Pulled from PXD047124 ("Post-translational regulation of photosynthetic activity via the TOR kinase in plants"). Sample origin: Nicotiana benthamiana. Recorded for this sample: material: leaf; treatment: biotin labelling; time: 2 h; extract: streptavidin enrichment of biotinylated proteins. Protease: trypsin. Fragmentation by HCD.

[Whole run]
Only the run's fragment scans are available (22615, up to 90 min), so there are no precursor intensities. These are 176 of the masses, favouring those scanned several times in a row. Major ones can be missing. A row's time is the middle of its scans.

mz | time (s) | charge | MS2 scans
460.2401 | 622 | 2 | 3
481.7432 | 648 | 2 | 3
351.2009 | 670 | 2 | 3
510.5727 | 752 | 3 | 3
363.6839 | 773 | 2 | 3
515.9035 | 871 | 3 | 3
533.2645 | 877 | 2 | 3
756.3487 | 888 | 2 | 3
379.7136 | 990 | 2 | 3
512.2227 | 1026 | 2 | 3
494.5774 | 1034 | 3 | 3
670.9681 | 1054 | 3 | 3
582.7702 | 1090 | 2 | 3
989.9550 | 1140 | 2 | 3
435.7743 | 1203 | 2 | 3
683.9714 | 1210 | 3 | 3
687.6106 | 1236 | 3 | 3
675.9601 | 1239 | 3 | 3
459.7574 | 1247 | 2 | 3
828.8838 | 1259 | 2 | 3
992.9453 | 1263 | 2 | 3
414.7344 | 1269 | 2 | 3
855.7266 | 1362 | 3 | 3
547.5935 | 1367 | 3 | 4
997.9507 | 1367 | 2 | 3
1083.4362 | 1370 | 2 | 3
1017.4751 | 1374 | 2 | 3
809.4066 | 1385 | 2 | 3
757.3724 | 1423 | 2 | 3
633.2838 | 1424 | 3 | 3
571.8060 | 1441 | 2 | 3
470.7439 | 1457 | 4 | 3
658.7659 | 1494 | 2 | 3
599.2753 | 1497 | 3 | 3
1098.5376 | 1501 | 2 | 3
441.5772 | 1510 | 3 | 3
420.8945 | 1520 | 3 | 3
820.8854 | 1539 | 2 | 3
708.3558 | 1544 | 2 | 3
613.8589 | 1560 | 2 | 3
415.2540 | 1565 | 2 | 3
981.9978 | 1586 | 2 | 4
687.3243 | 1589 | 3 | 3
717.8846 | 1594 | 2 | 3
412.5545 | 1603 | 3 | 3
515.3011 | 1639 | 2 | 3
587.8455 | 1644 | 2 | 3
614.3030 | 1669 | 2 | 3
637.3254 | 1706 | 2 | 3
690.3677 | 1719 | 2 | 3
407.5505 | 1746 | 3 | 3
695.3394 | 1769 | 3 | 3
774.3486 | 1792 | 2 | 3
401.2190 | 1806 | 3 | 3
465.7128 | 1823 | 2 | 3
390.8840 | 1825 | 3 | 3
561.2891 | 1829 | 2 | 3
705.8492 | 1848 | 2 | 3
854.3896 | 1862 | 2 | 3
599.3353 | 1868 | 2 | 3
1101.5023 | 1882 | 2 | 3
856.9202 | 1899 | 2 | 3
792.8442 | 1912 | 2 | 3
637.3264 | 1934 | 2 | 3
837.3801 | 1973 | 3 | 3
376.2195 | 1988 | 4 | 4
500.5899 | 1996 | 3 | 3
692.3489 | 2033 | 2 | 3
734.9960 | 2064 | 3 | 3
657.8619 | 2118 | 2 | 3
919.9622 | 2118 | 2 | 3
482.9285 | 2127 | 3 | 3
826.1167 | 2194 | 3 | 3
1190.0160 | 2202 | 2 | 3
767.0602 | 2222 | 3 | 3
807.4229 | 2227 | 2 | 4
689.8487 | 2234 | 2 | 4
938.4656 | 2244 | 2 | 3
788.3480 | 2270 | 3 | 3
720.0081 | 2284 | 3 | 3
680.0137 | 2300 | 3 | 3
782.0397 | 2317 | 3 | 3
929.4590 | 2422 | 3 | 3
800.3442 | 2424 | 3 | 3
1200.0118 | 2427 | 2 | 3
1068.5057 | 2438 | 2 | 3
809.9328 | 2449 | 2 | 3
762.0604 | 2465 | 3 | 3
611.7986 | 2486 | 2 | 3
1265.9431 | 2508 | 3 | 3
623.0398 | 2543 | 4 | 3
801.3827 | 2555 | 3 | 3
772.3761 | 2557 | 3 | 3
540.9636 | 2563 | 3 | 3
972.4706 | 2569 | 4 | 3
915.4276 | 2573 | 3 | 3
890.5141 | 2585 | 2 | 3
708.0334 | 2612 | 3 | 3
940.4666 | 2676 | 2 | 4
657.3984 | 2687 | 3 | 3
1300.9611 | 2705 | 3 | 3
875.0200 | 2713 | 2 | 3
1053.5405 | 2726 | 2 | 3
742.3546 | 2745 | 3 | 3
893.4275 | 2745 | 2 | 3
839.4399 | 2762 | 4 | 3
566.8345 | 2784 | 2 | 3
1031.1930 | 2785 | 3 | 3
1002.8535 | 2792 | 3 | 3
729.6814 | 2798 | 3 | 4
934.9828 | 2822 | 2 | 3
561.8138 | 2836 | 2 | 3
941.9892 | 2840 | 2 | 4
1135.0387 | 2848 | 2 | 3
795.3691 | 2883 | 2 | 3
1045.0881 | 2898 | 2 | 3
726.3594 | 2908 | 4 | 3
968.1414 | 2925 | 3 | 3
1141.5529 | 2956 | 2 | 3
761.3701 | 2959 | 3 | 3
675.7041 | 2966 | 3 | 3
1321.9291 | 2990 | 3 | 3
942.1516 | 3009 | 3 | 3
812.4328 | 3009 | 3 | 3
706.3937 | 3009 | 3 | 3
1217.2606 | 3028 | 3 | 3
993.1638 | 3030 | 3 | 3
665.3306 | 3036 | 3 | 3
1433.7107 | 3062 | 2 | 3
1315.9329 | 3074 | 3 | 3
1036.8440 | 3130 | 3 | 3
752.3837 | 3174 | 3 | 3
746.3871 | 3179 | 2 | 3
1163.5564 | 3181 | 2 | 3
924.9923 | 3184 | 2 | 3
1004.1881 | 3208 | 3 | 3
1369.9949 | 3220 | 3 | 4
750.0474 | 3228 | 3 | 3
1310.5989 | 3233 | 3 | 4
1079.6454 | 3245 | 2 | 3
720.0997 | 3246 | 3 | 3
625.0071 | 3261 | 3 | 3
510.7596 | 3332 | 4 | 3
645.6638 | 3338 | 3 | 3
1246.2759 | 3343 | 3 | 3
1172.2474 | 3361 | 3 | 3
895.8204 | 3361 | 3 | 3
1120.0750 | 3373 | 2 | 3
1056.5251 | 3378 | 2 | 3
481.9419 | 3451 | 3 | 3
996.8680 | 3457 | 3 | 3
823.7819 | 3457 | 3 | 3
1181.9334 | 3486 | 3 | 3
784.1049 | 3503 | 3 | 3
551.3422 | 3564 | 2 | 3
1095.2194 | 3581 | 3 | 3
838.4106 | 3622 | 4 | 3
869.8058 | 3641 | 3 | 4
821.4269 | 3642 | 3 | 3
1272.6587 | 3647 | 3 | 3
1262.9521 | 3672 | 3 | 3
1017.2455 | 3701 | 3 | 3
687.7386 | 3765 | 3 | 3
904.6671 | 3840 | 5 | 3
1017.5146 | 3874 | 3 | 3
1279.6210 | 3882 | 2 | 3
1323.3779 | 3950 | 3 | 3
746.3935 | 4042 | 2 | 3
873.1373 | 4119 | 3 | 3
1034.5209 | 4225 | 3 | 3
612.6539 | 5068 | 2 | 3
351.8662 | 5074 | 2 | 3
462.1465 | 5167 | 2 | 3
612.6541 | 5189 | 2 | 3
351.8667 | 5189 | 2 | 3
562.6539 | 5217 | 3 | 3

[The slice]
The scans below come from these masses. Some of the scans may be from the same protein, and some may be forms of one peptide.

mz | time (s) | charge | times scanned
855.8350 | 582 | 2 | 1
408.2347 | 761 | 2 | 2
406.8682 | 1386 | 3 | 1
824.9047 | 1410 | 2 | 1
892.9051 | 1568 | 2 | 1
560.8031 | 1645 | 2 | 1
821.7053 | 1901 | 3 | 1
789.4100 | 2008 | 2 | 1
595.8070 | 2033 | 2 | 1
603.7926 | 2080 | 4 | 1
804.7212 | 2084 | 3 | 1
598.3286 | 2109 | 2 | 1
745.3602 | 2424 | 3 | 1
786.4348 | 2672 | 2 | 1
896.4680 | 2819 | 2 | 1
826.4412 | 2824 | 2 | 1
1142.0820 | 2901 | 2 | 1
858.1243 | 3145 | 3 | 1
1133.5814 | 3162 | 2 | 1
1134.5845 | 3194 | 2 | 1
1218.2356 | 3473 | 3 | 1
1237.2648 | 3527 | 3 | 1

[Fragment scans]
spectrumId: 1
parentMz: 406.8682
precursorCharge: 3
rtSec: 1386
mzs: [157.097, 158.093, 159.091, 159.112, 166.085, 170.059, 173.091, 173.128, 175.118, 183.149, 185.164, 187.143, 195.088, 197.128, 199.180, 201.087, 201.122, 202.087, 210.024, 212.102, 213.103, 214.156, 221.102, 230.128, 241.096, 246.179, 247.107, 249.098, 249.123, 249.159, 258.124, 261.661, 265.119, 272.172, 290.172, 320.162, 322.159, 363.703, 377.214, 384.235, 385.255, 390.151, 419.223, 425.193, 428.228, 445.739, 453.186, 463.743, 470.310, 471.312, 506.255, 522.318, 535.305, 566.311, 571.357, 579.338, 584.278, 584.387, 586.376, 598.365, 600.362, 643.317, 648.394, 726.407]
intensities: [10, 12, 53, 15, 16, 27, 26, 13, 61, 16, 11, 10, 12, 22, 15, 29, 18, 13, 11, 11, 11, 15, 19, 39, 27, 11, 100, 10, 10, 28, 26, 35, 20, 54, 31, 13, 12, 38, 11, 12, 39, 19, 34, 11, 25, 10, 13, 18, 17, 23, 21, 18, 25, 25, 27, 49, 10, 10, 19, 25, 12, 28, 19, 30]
ID: EYAEFGHLPR [0.99]
From: Dynamin-related protein 1E-like (LOC104245072, A0A1U7YAG0, Nicotiana sylvestris)
Labelled peaks: 175.118: y1 | 272.172: y2 | 579.338: y5 | 385.255: y3 | 363.703: y6++ | 261.661: y4++ | 419.223: y7-H2O++ | 290.172: y5++ | 726.407: y6 | 428.228: y7++ | 265.119: a2 | 463.743: y8++ | 522.318: y4 | 158.093: y1-NH3

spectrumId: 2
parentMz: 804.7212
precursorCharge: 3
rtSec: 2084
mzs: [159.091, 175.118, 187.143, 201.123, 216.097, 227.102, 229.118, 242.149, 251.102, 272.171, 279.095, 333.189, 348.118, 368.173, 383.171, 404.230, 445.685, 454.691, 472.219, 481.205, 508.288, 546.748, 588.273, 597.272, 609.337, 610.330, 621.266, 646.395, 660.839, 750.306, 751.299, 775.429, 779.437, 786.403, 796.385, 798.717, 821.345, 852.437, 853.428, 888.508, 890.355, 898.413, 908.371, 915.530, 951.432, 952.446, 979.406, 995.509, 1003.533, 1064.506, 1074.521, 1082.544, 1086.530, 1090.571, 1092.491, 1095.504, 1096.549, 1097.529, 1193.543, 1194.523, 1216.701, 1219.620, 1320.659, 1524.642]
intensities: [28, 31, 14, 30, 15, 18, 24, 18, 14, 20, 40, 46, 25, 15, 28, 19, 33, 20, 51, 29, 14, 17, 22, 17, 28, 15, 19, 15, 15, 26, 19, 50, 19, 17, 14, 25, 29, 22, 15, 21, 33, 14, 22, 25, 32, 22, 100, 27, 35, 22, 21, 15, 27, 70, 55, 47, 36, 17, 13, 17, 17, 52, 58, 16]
ID: RDFSDEASALTESDIEETLRK [0.99]
From: Phosphoenolpyruvate carboxylase (LOC107825450, A0A1S4D398, Nicotiana tabacum)
Labelled peaks: 979.406: b9 | 1090.571: y9 | 1320.659: y11 | 1092.491: b10 | 1219.620: y10 | 775.429: y6 | 1003.533: y8 | 890.355: b8-H2O | 445.685: b8-H2O++ | 201.123: int. DI-CO | 481.205: b9-H2O++ | 821.345: b7 | 750.306: b6 | 798.717: prec-H2O+++ | 229.118: int. DI | 588.273: b11-H2O++ | 908.371: b8 | 888.508: y7 | 454.691: b8++ | 621.266: b5 | 546.748: b10++ | 597.272: b11++ | 1524.642: b14 | 660.839: y11++ | 646.395: y5 | 1193.543: b11

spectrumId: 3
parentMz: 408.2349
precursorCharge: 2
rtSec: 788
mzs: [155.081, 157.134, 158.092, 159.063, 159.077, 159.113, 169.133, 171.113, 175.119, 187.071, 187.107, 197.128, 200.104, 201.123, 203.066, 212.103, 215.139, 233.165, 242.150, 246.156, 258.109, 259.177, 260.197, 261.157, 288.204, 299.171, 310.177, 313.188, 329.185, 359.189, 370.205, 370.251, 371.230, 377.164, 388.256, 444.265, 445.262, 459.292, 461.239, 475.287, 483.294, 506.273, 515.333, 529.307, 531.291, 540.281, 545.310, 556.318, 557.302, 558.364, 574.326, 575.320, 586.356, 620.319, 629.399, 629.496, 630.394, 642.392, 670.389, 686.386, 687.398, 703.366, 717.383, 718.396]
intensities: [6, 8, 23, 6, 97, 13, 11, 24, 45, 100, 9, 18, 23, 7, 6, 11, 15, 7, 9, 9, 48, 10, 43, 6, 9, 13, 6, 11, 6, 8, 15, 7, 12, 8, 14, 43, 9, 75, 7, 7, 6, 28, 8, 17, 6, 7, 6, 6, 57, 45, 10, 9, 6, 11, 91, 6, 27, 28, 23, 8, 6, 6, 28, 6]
ID: GEAVAQLK [0.99]
From: asparagine--tRNA ligase (LOC104216951, A0A1U7VGB4, Nicotiana sylvestris)
Labelled peaks: 187.071: b2 | 159.077: a2 | 629.399: y6 | 459.292: y4 | 258.109: b3 | 558.364: y5 | 260.197: y2 | 171.113: int. AV | 200.104: int. AQ | 370.205: int. AVAQ | 388.256: y3 | 299.171: int. VAQ | 371.230: y3-NH3 | 313.188: int. AQL | 242.150: int. QL

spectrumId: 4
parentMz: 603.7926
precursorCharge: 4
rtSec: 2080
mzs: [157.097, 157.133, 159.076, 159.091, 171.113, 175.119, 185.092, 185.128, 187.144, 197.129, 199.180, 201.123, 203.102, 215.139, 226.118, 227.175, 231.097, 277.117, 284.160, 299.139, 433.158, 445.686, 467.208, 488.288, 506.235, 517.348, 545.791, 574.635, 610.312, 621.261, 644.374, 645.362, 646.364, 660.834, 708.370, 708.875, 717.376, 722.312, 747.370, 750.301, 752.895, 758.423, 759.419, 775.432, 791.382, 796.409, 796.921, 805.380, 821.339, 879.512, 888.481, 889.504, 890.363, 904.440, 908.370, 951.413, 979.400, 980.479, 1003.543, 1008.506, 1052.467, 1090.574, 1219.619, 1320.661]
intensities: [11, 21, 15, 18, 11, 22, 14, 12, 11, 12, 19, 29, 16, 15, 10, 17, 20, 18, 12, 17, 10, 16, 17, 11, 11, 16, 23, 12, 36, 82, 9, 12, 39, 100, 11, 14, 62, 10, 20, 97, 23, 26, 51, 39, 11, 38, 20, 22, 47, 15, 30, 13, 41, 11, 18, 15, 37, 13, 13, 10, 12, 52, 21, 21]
The same neutral mass as scan 2, at another charge and at about the same time. Recurring here: that scan's b8, b9, y6, y8, y9, y10, y11 and y11++.
ID: RDFSDEASALTESDIEETLRK [0.99]
From: Phosphoenolpyruvate carboxylase (LOC107825450, A0A1S4D398, Nicotiana tabacum)
Labelled peaks: 660.834: y11++ | 750.301: b6 | 621.261: b5 | 717.376: y12++ | 1090.574: y9 | 821.339: b7 | 890.363: b8-H2O | 775.432: y6 | 796.409: y14++ | 979.400: b9 | 610.312: y10++ | 752.895: y13++ | 545.791: y9++ | 1219.619: y10 | 157.133: int. AL-CO | 1320.661: y11 | 231.097: int. TE | 908.370: b8 | 445.686: b8-H2O++ | 203.102: int. TE-CO | 517.348: y4 | 215.139: int. LT | 159.076: int. AS | 951.413: a9 | 708.875: y12-H2O++ isotope | 1003.543: y8 | 197.129: int. LT-H2O | 185.128: int. AL | 187.144: int. LT-CO | 506.235: b4 | 708.370: y12-H2O++ | 433.158: int. TESD | 722.312: a6

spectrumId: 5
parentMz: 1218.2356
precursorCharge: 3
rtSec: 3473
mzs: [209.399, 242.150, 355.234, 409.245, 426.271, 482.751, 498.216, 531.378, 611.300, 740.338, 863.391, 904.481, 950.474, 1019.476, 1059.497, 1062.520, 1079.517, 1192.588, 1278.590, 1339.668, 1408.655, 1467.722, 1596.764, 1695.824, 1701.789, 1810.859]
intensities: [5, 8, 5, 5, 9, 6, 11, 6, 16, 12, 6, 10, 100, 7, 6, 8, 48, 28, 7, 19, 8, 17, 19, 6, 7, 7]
ID: QLLAN[+0.9840]GYSDVSEESTFTNVEQFLEPLELC[+57.0215]YR [0.70] / QLLANGYSDVSEESTFTN[+0.9840]VEQFLEPLELC[+57.0215]YR [0.15]
From: Phosphoenolpyruvate carboxylase (LOC107825450, A0A1S4D398, Nicotiana tabacum)
Labelled peaks (top candidate): 950.474: y7 | 1079.517: y8 | 1192.588: y9 | 1596.764: y12 | 1339.668: y10 | 1467.722: y11 | 611.300: y4 | 740.338: y5 | 498.216: y3 | 426.271: b4 | 1062.520: b10 | 242.150: b2 | 1278.590: b12 | 1695.824: y13 | 355.234: b3 | 409.245: b4-NH3

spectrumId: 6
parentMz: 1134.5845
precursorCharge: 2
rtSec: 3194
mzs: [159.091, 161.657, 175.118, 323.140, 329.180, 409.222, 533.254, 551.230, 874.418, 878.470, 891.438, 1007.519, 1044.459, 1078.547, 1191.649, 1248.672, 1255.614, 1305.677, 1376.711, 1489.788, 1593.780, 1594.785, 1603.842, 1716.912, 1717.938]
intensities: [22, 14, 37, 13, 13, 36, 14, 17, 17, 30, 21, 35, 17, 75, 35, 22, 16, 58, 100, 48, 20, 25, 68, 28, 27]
ID: AFSNMLNLANLAEEVQIAYR selected as M+1 [0.99]
From: Phosphoenolpyruvate carboxylase (LOC107825450, A0A1S4D398, Nicotiana tabacum)
Labelled peaks: 1376.711: y12 | 1078.547: y9 | 1603.842: y14 | 1305.677: y11 | 1489.788: y13 | 175.118: y1 | 409.222: y3 | 1191.649: y10 | 1007.519: y8 | 878.470: y7 | 1716.912: y15 | 891.438: b8 | 551.230: b5 | 874.418: b8-NH3

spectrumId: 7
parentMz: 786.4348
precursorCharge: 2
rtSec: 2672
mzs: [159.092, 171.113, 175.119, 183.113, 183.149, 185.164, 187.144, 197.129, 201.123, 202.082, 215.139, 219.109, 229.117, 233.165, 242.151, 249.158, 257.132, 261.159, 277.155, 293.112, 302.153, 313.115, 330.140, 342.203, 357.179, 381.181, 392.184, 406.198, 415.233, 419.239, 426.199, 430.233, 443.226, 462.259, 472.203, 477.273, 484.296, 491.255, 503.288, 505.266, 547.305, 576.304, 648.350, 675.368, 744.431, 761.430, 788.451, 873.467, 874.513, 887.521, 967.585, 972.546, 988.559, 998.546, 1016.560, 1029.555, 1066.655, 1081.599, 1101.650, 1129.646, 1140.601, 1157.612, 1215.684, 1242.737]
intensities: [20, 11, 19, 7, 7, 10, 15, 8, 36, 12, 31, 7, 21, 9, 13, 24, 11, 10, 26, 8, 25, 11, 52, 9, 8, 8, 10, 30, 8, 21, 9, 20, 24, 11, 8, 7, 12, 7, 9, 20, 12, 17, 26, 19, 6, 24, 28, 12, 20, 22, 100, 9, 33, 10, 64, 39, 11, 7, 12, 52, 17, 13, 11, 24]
ID: SNQLIEVLVNSVEK [0.99]
From: Uncharacterized protein LOC104249984 (LOC104249984, A0A1U7YL77, Nicotiana sylvestris)
Labelled peaks: 1016.560: y9 | 330.140: b3 | 1129.646: y10 | 788.451: y7 | 1242.737: y11 | 443.226: b4 | 887.521: y8 | 675.368: y6 | 576.304: y5 | 202.082: b2 | 313.115: b3-NH3 | 462.259: y4 | 998.546: y9-H2O | 342.203: int. IEV | 426.199: b4-NH3 | 415.233: a4
Likely also present: LYEVVPPILTELGK (2+), giving 277.155: b2 | 406.198: b3 | 505.266: b4 | 547.305: y5 | 967.585: y9 | 1066.655: y10

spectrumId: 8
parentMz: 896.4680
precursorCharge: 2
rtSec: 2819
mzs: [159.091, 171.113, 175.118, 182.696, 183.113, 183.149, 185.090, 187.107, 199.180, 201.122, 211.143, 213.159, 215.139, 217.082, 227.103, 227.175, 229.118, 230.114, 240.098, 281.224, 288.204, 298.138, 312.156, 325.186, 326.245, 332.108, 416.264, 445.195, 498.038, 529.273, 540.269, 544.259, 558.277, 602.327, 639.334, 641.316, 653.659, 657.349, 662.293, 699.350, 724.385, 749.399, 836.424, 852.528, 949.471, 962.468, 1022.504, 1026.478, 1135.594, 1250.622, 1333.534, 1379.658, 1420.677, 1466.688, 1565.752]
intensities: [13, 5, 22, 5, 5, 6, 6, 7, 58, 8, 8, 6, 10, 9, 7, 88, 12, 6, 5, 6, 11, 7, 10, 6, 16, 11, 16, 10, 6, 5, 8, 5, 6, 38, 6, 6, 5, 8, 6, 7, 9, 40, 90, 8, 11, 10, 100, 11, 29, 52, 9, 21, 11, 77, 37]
ID: LLVSEDLWSFGEQLR [0.99]
From: a variant or close relative of Phosphoenolpyruvate carboxylase (LOC107825450, A0A1S4D398, Nicotiana tabacum)
Labelled peaks: 1022.504: y8 | 836.424: y7 | 227.175: b2 | 1466.688: y12 | 199.180: a2 | 1250.622: y10 | 749.399: y6 | 602.327: y5 | 1565.752: y13 | 1135.594: y9 | 175.118: y1 | 1379.658: y11 | 416.264: y3 | 326.245: b3 | 159.091: imm(W) | 229.118: int. DL | 332.108: int. SED | 288.204: y2 | 445.195: int. SEDL | 217.082: int. SE | 657.349: b6 | 201.122: int. DL-CO | 187.107: int. VS | 639.334: b6-H2O | 213.159: int. LV

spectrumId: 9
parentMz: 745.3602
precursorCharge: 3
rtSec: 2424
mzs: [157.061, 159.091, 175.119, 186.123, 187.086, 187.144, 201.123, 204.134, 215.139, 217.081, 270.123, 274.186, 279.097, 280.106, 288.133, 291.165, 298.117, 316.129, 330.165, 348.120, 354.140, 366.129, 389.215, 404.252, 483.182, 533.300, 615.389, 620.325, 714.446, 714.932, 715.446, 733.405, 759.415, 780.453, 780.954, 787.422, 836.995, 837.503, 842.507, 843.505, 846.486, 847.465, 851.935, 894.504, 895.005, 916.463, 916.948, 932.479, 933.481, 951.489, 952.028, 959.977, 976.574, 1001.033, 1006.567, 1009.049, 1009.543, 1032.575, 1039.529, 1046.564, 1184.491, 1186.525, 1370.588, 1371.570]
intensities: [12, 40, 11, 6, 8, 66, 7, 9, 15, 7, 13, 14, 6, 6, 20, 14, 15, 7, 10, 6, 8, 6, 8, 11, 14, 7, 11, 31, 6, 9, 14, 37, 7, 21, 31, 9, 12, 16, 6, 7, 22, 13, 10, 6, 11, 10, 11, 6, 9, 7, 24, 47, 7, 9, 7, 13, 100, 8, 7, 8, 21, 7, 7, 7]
ID: EWSEEQRQEWLLSELSGK [0.99]
From: Phosphoenolpyruvate carboxylase (LOC107825450, A0A1S4D398, Nicotiana tabacum)
Labelled peaks: 959.977: y16++ | 159.091: imm(W) | 733.405: y7 | 620.325: y6 | 846.486: y8 | 1184.491: b9-H2O | 288.133: a2 | 298.117: b2-H2O | 291.165: y3 | 404.252: y4 | 330.165: int. LSE | 851.935: y14++ | 916.463: y15++ | 787.422: y13++ | 204.134: y2 | 1032.575: y9 | 533.300: y5 | 1370.588: b10-H2O | 316.129: b2 | 1371.570: b10-NH3 | 186.123: y2-H2O

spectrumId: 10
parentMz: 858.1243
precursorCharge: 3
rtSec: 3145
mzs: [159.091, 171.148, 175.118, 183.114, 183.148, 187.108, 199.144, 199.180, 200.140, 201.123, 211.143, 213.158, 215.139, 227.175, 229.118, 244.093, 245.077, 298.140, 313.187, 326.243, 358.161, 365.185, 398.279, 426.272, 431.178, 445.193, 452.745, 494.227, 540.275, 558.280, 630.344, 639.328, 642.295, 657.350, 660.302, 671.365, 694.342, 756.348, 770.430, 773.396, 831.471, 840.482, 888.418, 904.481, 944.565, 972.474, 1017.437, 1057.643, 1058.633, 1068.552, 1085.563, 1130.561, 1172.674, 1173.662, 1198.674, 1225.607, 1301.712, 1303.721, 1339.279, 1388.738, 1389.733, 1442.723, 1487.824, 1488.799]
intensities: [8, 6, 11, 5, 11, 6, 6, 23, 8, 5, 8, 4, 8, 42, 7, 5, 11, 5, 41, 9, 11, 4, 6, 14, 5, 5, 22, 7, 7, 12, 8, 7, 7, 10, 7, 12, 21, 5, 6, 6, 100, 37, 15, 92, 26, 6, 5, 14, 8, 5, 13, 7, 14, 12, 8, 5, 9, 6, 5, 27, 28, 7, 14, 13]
ID: VVNIPNSM[+15.9949]TILDELLPISIEM[+15.9949]AK [0.99]
From: UDP-glucose 4,6-dehydratase (LOC104226119, A0A1U7W8H4, Nicotiana sylvestris)
Labelled peaks: 904.481: y8 | 313.187: b3 | 840.482: y8-CH4SO | 452.745: y8++ | 694.342: y6 | 426.272: b4 | 1487.824: y13 | 1085.563: b10 | 358.161: int. LDE | 200.140: y2-H2O | 630.344: y11++ | 1442.723: b13 | 660.302: int. PNSM[+15.9949]TI | 494.227: y4 | 398.279: a4 | 972.474: b9 | 199.144: b2 | 171.148: a2 | 1068.552: b10-NH3 | 201.123: y2-NH3 | 365.185: y3
Likely also present: LLVSEDLLPFGELLR (2+), giving 175.118: y1 | 227.175: b2 | 326.243: b3 | 770.430: b7 | 831.471: y7 | 1057.643: y9 | 1172.674: y10 | 1301.712: y11 | 1388.738: y12

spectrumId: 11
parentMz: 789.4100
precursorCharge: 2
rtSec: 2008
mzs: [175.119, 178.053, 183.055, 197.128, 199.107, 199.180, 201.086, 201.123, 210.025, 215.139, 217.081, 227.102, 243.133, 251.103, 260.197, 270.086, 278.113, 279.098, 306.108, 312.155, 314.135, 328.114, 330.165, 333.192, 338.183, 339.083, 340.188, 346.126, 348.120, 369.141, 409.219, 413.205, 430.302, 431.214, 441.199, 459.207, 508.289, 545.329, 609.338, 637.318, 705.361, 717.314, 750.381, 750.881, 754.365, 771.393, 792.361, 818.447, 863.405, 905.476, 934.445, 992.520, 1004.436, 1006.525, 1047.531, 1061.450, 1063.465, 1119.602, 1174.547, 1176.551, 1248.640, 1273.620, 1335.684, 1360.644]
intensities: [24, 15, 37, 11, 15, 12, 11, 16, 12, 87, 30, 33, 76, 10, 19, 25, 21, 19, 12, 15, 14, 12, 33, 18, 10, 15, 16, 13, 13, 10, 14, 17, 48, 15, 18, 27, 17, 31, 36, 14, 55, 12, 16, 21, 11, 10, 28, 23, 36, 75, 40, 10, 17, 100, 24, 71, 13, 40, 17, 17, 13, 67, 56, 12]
ID: IESELTSIC[+57.0215]N[+0.9840]GILK [0.99]
From: a variant or close relative of 14-3-3-like protein C (P93343, Nicotiana tabacum)
Labelled peaks: 1006.525: y9 | 215.139: a2 | 243.133: b2 | 905.476: y8 | 1335.684: y12 | 705.361: y6 | 430.302: y4 | 1119.602: y10 | 330.165: b3 | 545.329: y5 | 217.081: int. ES | 459.207: b4 | 818.447: y7 | 260.197: y2 | 441.199: b4-H2O | 201.123: int. SI | 431.214: a4 | 312.155: b3-H2O | 346.126: int. ESE | 1248.640: y11 | 328.114: int. ESE-H2O

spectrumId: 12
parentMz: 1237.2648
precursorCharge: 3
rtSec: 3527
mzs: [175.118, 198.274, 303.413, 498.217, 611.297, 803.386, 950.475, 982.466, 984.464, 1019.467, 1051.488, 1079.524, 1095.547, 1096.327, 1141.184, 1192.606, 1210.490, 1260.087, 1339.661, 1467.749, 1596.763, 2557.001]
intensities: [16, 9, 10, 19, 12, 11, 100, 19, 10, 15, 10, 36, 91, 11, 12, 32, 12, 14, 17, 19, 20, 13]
ID: [-17.0265]-QLLAHGYSEIPEEATYTNIEQFLEPLELC[+57.0215]YR [0.90]
From: a variant or close relative of Phosphoenolpyruvate carboxylase (LOC107825450, A0A1S4D398, Nicotiana tabacum)
Labelled peaks: 950.475: y7 | 1095.547: b10 | 1079.524: y8 | 1192.606: b11 | 1596.763: y12 | 1467.749: y11 | 982.466: b9 | 498.217: y3 | 1339.661: y10 | 175.118: y1 | 611.297: y4 | 803.386: b15-NH3++

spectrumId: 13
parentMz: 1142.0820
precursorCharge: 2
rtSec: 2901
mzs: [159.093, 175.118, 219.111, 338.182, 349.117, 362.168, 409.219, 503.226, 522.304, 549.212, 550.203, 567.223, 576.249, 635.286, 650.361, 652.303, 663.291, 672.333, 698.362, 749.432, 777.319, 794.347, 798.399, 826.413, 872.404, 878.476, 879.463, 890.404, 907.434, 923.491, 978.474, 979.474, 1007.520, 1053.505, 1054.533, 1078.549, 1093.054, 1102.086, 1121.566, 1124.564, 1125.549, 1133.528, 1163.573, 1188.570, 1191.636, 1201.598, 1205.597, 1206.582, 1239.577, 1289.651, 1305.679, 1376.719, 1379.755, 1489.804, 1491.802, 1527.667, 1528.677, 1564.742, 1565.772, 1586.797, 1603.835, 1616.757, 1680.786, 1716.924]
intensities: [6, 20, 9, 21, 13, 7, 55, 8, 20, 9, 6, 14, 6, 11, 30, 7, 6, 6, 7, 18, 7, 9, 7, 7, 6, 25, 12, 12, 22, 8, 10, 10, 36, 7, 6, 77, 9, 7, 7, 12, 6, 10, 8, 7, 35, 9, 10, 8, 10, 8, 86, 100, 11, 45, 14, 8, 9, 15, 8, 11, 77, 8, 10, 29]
ID: AFSNM[+15.9949]LNLANLAEEVQIAYR [0.90]
From: Phosphoenolpyruvate carboxylase (LOC107825450, A0A1S4D398, Nicotiana tabacum)
Labelled peaks: 1376.719: y12 | 1305.679: y11 | 1603.835: y14 | 1078.549: y9 | 409.219: y3 | 1489.804: y13 | 1007.520: y8 | 1191.636: y10 | 650.361: y5 | 1716.924: y15 | 878.476: y7 | 907.434: b8 | 338.182: y2 | 522.304: y4 | 175.118: y1 | 749.432: y6 | 567.223: b5 | 349.117: int. SNM[+15.9949] | 890.404: b8-NH3 | 1586.797: y14-NH3 | 979.474: b9 isotope | 978.474: b9 | 1205.597: b11 | 219.111: b2 | 549.212: b5-H2O | 794.347: b7 | 503.226: b5-CH4SO | 1616.757: b15-NH3 | 923.491: y16-H2O++ | 1188.570: b11-NH3 | 777.319: b7-NH3 | 550.203: b5-NH3

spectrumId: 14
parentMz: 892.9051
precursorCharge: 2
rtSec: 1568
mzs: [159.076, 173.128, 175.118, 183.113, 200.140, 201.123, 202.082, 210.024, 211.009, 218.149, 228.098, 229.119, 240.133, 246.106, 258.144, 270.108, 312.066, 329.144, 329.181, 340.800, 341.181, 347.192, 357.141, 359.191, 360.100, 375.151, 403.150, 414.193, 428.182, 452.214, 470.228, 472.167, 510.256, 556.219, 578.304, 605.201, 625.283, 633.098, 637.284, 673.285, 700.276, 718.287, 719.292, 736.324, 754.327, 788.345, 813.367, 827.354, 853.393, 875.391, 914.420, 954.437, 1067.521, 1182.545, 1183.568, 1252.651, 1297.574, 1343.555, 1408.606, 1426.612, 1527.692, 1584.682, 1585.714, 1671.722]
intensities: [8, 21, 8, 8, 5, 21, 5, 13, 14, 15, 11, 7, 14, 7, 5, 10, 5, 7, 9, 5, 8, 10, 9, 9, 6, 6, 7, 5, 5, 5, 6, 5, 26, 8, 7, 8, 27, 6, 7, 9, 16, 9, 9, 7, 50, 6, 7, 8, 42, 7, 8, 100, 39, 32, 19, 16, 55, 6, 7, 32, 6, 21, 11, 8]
ID: LSGTEDDLTVEDYEAK [0.99]
From: Uncharacterized protein LOC104223642 isoform X1 (LOC104223642, A0A1U7WFJ3, Nicotiana sylvestris)
Labelled peaks: 954.437: y8 | 1297.574: y11 | 754.327: y6 | 853.393: y7 | 1067.521: y9 | 1426.612: y12 | 1182.545: y10 | 625.283: y5 | 510.256: y4 | 1584.682: y14 | 173.128: a2 | 201.123: b2 | 700.276: b7-H2O | 218.149: y2 | 240.133: b3-H2O | 228.098: int. SGT-H2O | 347.192: y3 | 359.191: b4 | 718.287: b7 | 329.181: y3-H2O | 159.076: int. GT | 827.354: y15-H2O++ | 183.113: b2-H2O | 914.420: b9-H2O | 341.181: b4-H2O | 1671.722: y15 | 246.106: int. SGT | 813.367: b8-H2O | 229.119: int. DL | 1408.606: y12-H2O | 375.151: int. SGTE | 470.228: b5-H2O | 258.144: b3 | 200.140: y2-H2O

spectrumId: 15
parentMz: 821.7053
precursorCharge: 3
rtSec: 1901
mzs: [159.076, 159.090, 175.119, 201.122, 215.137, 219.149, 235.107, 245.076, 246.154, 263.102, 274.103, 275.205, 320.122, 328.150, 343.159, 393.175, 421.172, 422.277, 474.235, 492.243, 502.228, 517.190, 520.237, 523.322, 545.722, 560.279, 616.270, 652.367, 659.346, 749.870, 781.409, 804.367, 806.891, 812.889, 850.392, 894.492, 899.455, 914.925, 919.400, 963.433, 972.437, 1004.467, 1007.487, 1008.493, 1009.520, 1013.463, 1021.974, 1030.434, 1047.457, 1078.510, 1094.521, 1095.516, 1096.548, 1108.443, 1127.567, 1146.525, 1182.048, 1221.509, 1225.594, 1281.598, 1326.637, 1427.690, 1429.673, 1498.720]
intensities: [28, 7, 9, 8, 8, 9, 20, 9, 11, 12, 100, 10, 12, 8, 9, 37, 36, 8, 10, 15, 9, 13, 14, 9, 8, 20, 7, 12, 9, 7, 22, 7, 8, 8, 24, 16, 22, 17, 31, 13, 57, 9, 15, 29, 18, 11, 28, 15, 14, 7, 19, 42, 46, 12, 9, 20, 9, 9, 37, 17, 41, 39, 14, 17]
ID: TGDFVDESNATTESDIEETFKK [0.99]
From: a variant or close relative of Phosphoenolpyruvate carboxylase (LOC107825450, A0A1S4D398, Nicotiana tabacum)
Labelled peaks: 274.103: b3 | 972.437: y17++ | 1096.548: y9 | 1095.516: y19++ | 1326.637: y11 | 1427.690: y12 | 393.175: a4 | 1225.594: y10 | 421.172: b4 | 159.076: b2 | 1021.974: y18++ | 781.409: y6 | 235.107: int. DF-CO | 1009.520: y8 | 914.925: y16++ | 1498.720: y13 | 894.492: y7 | 492.243: a5 | 520.237: b5 | 963.433: y17-H2O++ | 263.102: int. DF | 652.367: y5 | 320.122: int. GDF | 1013.463: y18-NH3++ | 275.205: y2 | 245.076: int. DE | 523.322: y4 | 502.228: b5-H2O | 806.891: y14++ | 422.277: y3 | 749.870: y13++

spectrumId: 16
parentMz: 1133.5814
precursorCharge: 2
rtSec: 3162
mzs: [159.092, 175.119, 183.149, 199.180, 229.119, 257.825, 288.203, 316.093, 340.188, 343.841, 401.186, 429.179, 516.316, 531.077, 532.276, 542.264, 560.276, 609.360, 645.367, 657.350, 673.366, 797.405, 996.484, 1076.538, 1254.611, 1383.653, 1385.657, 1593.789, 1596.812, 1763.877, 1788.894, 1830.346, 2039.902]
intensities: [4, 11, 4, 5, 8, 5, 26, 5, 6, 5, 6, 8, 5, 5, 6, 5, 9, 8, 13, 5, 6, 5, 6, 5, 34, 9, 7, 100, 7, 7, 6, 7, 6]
ID: ILEM[+15.9949]GLPLEPYEWYLDLR [0.90]
From: asparagine--tRNA ligase (LOC104216951, A0A1U7VGB4, Nicotiana sylvestris)
Labelled peaks: 1593.789: y12 | 1254.611: y9 | 288.203: y2 | 645.367: a6 | 175.119: y1 | 560.276: b5 | 1383.653: y10 | 609.360: b6-CH4SO | 229.119: int. LD | 1763.877: y14 | 340.188: int. PLE | 532.276: a5 | 673.366: b6 | 516.316: y4 | 797.405: y12++ | 199.180: a2 | 542.264: b5-H2O | 159.092: imm(W)

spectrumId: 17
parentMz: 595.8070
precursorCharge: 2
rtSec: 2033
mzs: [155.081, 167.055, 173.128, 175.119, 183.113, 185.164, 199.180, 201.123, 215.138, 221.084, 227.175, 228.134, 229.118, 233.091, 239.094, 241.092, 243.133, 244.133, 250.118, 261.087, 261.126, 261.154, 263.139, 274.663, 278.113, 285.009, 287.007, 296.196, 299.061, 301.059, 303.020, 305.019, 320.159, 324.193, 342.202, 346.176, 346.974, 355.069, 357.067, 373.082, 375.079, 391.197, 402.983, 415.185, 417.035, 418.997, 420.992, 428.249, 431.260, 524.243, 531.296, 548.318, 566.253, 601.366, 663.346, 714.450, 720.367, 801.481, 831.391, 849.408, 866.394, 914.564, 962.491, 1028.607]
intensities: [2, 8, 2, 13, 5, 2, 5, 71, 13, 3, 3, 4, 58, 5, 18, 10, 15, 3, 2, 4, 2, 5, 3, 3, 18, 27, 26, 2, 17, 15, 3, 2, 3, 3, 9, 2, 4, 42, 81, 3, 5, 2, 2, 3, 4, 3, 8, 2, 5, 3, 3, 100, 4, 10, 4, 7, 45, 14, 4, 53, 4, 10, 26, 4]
ID: DLLEGDPYLR [0.99]
From: Phosphoenolpyruvate carboxylase (LOC107825450, A0A1S4D398, Nicotiana tabacum)
Labelled peaks: 548.318: y4 | 201.123: a2 | 229.118: b2 | 849.408: y7 | 720.367: y6 | 962.491: y8 | 243.133: int. LE | 215.138: int. LE-CO | 175.119: y1 | 342.202: b3 | 199.180: int. LL-CO | 831.391: y7-H2O | 663.346: y5 | 415.185: int. LEGD | 531.296: y4-NH3 | 324.193: b3-H2O | 227.175: int. LL
Likely also present: YNLSLGLGLNK (2+), giving 261.154: y2 | 278.113: b2 | 391.197: b3 | 431.260: y4 | 601.366: y6 | 714.450: y7 | 801.481: y8 | 914.564: y9 | 1028.607: y10

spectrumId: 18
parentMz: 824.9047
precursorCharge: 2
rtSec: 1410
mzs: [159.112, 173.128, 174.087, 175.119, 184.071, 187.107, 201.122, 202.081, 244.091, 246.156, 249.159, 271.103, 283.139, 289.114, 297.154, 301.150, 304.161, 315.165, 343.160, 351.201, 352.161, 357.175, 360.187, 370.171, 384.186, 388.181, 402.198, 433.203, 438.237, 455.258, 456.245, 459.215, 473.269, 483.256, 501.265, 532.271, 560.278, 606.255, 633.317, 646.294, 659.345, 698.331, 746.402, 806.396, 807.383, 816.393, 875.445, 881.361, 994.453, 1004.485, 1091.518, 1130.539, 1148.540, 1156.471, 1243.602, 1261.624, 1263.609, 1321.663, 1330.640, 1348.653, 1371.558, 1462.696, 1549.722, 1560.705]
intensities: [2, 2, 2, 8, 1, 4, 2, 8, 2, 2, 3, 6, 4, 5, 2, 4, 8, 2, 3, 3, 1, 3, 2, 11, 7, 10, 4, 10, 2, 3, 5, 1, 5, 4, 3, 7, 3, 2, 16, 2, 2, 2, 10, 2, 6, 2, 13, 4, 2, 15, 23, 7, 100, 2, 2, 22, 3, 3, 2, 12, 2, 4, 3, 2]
ID: VSNSLGSEELTVEER [0.99]
From: 14-3-3-like protein C (P93343, Nicotiana tabacum)
Labelled peaks: 1148.540: y10 | 1091.518: y9 | 1261.624: y11 | 633.317: y5 | 1004.485: y8 | 875.445: y7 | 1348.653: y12 | 370.171: b4-H2O | 388.181: b4 | 746.402: y6 | 433.203: y3 | 202.081: int. SN | 175.119: y1 | 304.161: y2 | 1130.539: y10-H2O | 532.271: y4 | 271.103: int. SNS-H2O | 473.269: a5 | 289.114: int. SNS | 301.150: b3 | 187.107: b2 | 483.256: b5-H2O | 283.139: b3-H2O | 402.198: int. SNSL | 1462.696: y13 | 501.265: b5 | 1549.722: y14 | 315.165: int. NSL | 201.122: int. SL | 816.393: prec-NH3++ | 174.087: int. SN-CO | 297.154: int. NSL-H2O | 1330.640: y12-H2O | 159.112: a2 | 173.128: int. SL-CO | 360.187: a4 | 1243.602: y11-H2O | 184.071: int. SN-H2O

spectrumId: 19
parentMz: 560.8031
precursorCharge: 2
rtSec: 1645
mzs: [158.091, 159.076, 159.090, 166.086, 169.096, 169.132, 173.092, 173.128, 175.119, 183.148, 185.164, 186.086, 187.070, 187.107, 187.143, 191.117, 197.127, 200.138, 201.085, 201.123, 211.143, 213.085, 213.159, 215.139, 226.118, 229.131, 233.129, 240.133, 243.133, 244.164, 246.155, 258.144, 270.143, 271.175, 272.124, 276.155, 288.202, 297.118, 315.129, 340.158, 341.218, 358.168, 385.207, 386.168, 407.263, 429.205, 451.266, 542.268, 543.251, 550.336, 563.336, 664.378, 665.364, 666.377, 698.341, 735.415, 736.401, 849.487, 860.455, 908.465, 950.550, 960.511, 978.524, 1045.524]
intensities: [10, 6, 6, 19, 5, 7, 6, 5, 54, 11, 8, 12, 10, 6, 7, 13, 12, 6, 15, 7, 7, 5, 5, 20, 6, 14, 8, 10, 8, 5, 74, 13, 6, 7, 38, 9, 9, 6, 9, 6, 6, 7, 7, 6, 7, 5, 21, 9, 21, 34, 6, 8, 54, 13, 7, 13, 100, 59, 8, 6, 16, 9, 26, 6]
ID: AAELADVYLR [0.99]
From: Uncharacterized protein LOC104223642 isoform X1 (LOC104223642, A0A1U7WFJ3, Nicotiana sylvestris)
Labelled peaks: 736.401: y6 | 849.487: y7 | 175.119: y1 | 665.364: y5 | 272.124: b3 | 550.336: y4 | 978.524: y8 | 451.266: y3 | 215.139: int. EL-CO | 201.085: int. AE | 158.091: y1-NH3 | 187.070: int. AD | 288.202: y2 | 960.511: y8-H2O | 243.133: int. EL | 385.207: b4 | 271.175: y2-NH3 | 173.092: int. AE-CO | 159.076: int. AD-CO

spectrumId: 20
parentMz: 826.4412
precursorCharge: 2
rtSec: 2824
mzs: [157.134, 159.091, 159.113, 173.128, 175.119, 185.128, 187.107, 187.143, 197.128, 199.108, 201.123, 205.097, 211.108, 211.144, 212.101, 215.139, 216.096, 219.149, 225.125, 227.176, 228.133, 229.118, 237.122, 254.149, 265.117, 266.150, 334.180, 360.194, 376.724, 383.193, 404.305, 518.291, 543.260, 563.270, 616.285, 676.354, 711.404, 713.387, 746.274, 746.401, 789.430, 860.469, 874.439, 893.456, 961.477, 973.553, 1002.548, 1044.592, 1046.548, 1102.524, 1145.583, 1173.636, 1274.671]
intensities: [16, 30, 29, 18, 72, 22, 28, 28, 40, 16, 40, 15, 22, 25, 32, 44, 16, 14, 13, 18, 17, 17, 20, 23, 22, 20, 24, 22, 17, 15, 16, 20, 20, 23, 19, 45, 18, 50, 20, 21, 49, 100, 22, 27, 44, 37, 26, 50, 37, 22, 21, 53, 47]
ID: LTYTEAIAILEEASK [0.99]
From: a variant or close relative of asparagine--tRNA ligase (LOC104216951, A0A1U7VGB4, Nicotiana sylvestris)
Labelled peaks: 860.469: y8 | 1173.636: y11 | 1044.592: y10 | 789.430: y7 | 1274.671: y12 | 676.354: y6 | 215.139: b2 | 197.128: b2-H2O | 973.553: y9 | 187.143: a2 | 563.270: y5 | 360.194: b3-H2O

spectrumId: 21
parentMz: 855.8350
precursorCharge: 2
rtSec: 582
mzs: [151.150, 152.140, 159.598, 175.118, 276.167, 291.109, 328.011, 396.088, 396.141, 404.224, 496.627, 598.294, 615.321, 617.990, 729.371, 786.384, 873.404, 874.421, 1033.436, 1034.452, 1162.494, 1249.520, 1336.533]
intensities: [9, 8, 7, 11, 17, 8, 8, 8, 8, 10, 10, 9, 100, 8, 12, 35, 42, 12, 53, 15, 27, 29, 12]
ID: DDSGSSEC[+57.0215]SGNPNQTR [0.99]
From: UDP-glucose 4,6-dehydratase (LOC104226119, A0A1U7W8H4, Nicotiana sylvestris)
Labelled peaks: 615.321: y5 | 1033.436: y9 | 786.384: y7 | 1249.520: y11 | 1162.494: y10 | 276.167: y2 | 729.371: y6 | 175.118: y1 | 404.224: y3 | 598.294: y5-NH3

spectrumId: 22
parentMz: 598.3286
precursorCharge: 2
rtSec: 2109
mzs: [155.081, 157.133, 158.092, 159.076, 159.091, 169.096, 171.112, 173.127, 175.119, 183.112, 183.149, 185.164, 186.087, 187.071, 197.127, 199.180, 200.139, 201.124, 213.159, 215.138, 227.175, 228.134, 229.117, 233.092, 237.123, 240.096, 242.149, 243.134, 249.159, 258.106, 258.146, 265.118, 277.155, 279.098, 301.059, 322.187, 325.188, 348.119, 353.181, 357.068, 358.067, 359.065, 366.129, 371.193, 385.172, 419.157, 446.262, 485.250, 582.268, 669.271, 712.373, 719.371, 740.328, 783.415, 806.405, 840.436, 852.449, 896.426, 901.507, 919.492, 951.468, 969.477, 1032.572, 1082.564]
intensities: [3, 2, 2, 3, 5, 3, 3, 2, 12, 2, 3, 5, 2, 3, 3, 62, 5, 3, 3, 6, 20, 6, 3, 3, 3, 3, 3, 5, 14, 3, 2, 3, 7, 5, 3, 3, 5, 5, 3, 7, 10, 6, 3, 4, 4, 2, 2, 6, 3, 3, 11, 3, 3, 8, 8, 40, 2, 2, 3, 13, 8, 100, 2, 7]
ID: LIEGALNYFR [0.99]
From: Dynamin-related protein 1E-like (LOC104245072, A0A1U7YAG0, Nicotiana sylvestris)
Labelled peaks: 969.477: y8 | 199.180: a2 | 840.436: y7 | 227.175: b2 | 175.119: y1 | 712.373: y5 | 951.468: y8-H2O | 783.415: y6 | 1082.564: y9 | 485.250: y3 | 215.138: int. IE-CO | 228.134: int. LN | 243.134: int. IE | 200.139: int. LN-CO | 371.193: int. IEGA | 240.096: int. EGA-H2O | 258.106: int. EGA | 159.076: int. EG-CO | 322.187: y2 | 187.071: int. EG | 582.268: y4-NH3 | 242.149: int. GAL | 158.092: y1-NH3

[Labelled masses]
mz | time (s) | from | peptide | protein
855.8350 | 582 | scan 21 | DDSGSSEC[+57.0215]SGNPNQTR | UDP-glucose 4,6-dehydratase (A0A1U7W8H4)
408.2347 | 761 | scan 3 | GEAVAQLK | asparagine--tRNA ligase (A0A1U7VGB4)
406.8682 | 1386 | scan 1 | EYAEFGHLPR | Dynamin-related protein 1E-like (A0A1U7YAG0)
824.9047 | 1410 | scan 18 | VSNSLGSEELTVEER | 14-3-3-like protein C (P93343)
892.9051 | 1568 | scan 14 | LSGTEDDLTVEDYEAK | Uncharacterized protein LOC104223642 isoform X1 (A0A1U7WFJ3)
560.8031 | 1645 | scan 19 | AAELADVYLR | Uncharacterized protein LOC104223642 isoform X1 (A0A1U7WFJ3)
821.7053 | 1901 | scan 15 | TGDFVDESNATTESDIEETFKK | a variant or close relative of Phosphoenolpyruvate carboxylase (A0A1S4D398)
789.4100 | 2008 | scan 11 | IESELTSIC[+57.0215]N[+0.9840]GILK | a variant or close relative of 14-3-3-like protein C (P93343)
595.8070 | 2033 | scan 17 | DLLEGDPYLR | Phosphoenolpyruvate carboxylase (A0A1S4D398)
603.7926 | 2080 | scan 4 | RDFSDEASALTESDIEETLRK | Phosphoenolpyruvate carboxylase (A0A1S4D398)
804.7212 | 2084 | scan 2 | RDFSDEASALTESDIEETLRK | Phosphoenolpyruvate carboxylase (A0A1S4D398)
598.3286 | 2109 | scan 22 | LIEGALNYFR | Dynamin-related protein 1E-like (A0A1U7YAG0)
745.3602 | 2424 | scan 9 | EWSEEQRQEWLLSELSGK | Phosphoenolpyruvate carboxylase (A0A1S4D398)
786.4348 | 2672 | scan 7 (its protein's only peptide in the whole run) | SNQLIEVLVNSVEK | Uncharacterized protein LOC104249984 (A0A1U7YL77) (rests on one peptide)
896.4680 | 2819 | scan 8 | LLVSEDLWSFGEQLR | a variant or close relative of Phosphoenolpyruvate carboxylase (A0A1S4D398)
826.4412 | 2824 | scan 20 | LTYTEAIAILEEASK | a variant or close relative of asparagine--tRNA ligase (A0A1U7VGB4)
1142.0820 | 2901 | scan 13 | AFSNM[+15.9949]LNLANLAEEVQIAYR | Phosphoenolpyruvate carboxylase (A0A1S4D398)
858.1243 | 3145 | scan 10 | VVNIPNSM[+15.9949]TILDELLPISIEM[+15.9949]AK | UDP-glucose 4,6-dehydratase (A0A1U7W8H4)
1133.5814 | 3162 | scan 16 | ILEM[+15.9949]GLPLEPYEWYLDLR | asparagine--tRNA ligase (A0A1U7VGB4)
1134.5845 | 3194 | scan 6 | AFSNMLNLANLAEEVQIAYR selected as M+1 | Phosphoenolpyruvate carboxylase (A0A1S4D398)
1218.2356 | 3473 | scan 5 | QLLAN[+0.9840]GYSDVSEESTFTNVEQFLEPLELC[+57.0215]YR (uncertain) | Phosphoenolpyruvate carboxylase (A0A1S4D398)
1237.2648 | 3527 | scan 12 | [-17.0265]-QLLAHGYSEIPEEATYTNIEQFLEPLELC[+57.0215]YR | a variant or close relative of Phosphoenolpyruvate carboxylase (A0A1S4D398)

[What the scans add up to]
- Scans 1 and 22: 2 peptides of Dynamin-related protein 1E-like (LOC104245072, A0A1U7YAG0, Nicotiana sylvestris). These scans cover residues 86-95 and 411-420 of its 614 residues.
- Scans 2, 4, 5, 6, 8, 9, 12, 13, 15 and 17: 8 peptides of Phosphoenolpyruvate carboxylase (LOC107825450, A0A1S4D398, Nicotiana tabacum) or of its close relatives.
- Scans 3, 16 and 20: 3 peptides of asparagine--tRNA ligase (LOC104216951, A0A1U7VGB4, Nicotiana sylvestris) or of its close relatives.
- Scans 10 and 21: 2 peptides of UDP-glucose 4,6-dehydratase (LOC104226119, A0A1U7W8H4, Nicotiana sylvestris). These scans cover residues 353-368 and 562-584 of its 671 residues.
- Scans 11 and 18: 2 peptides of 14-3-3-like protein C (P93343, Nicotiana tabacum) or of its close relatives.
- Scans 14 and 19: 2 peptides of Uncharacterized protein LOC104223642 isoform X1 (LOC104223642, A0A1U7WFJ3, Nicotiana sylvestris). These scans cover residues 972-981 and 1234-1249 of its 1379 residues.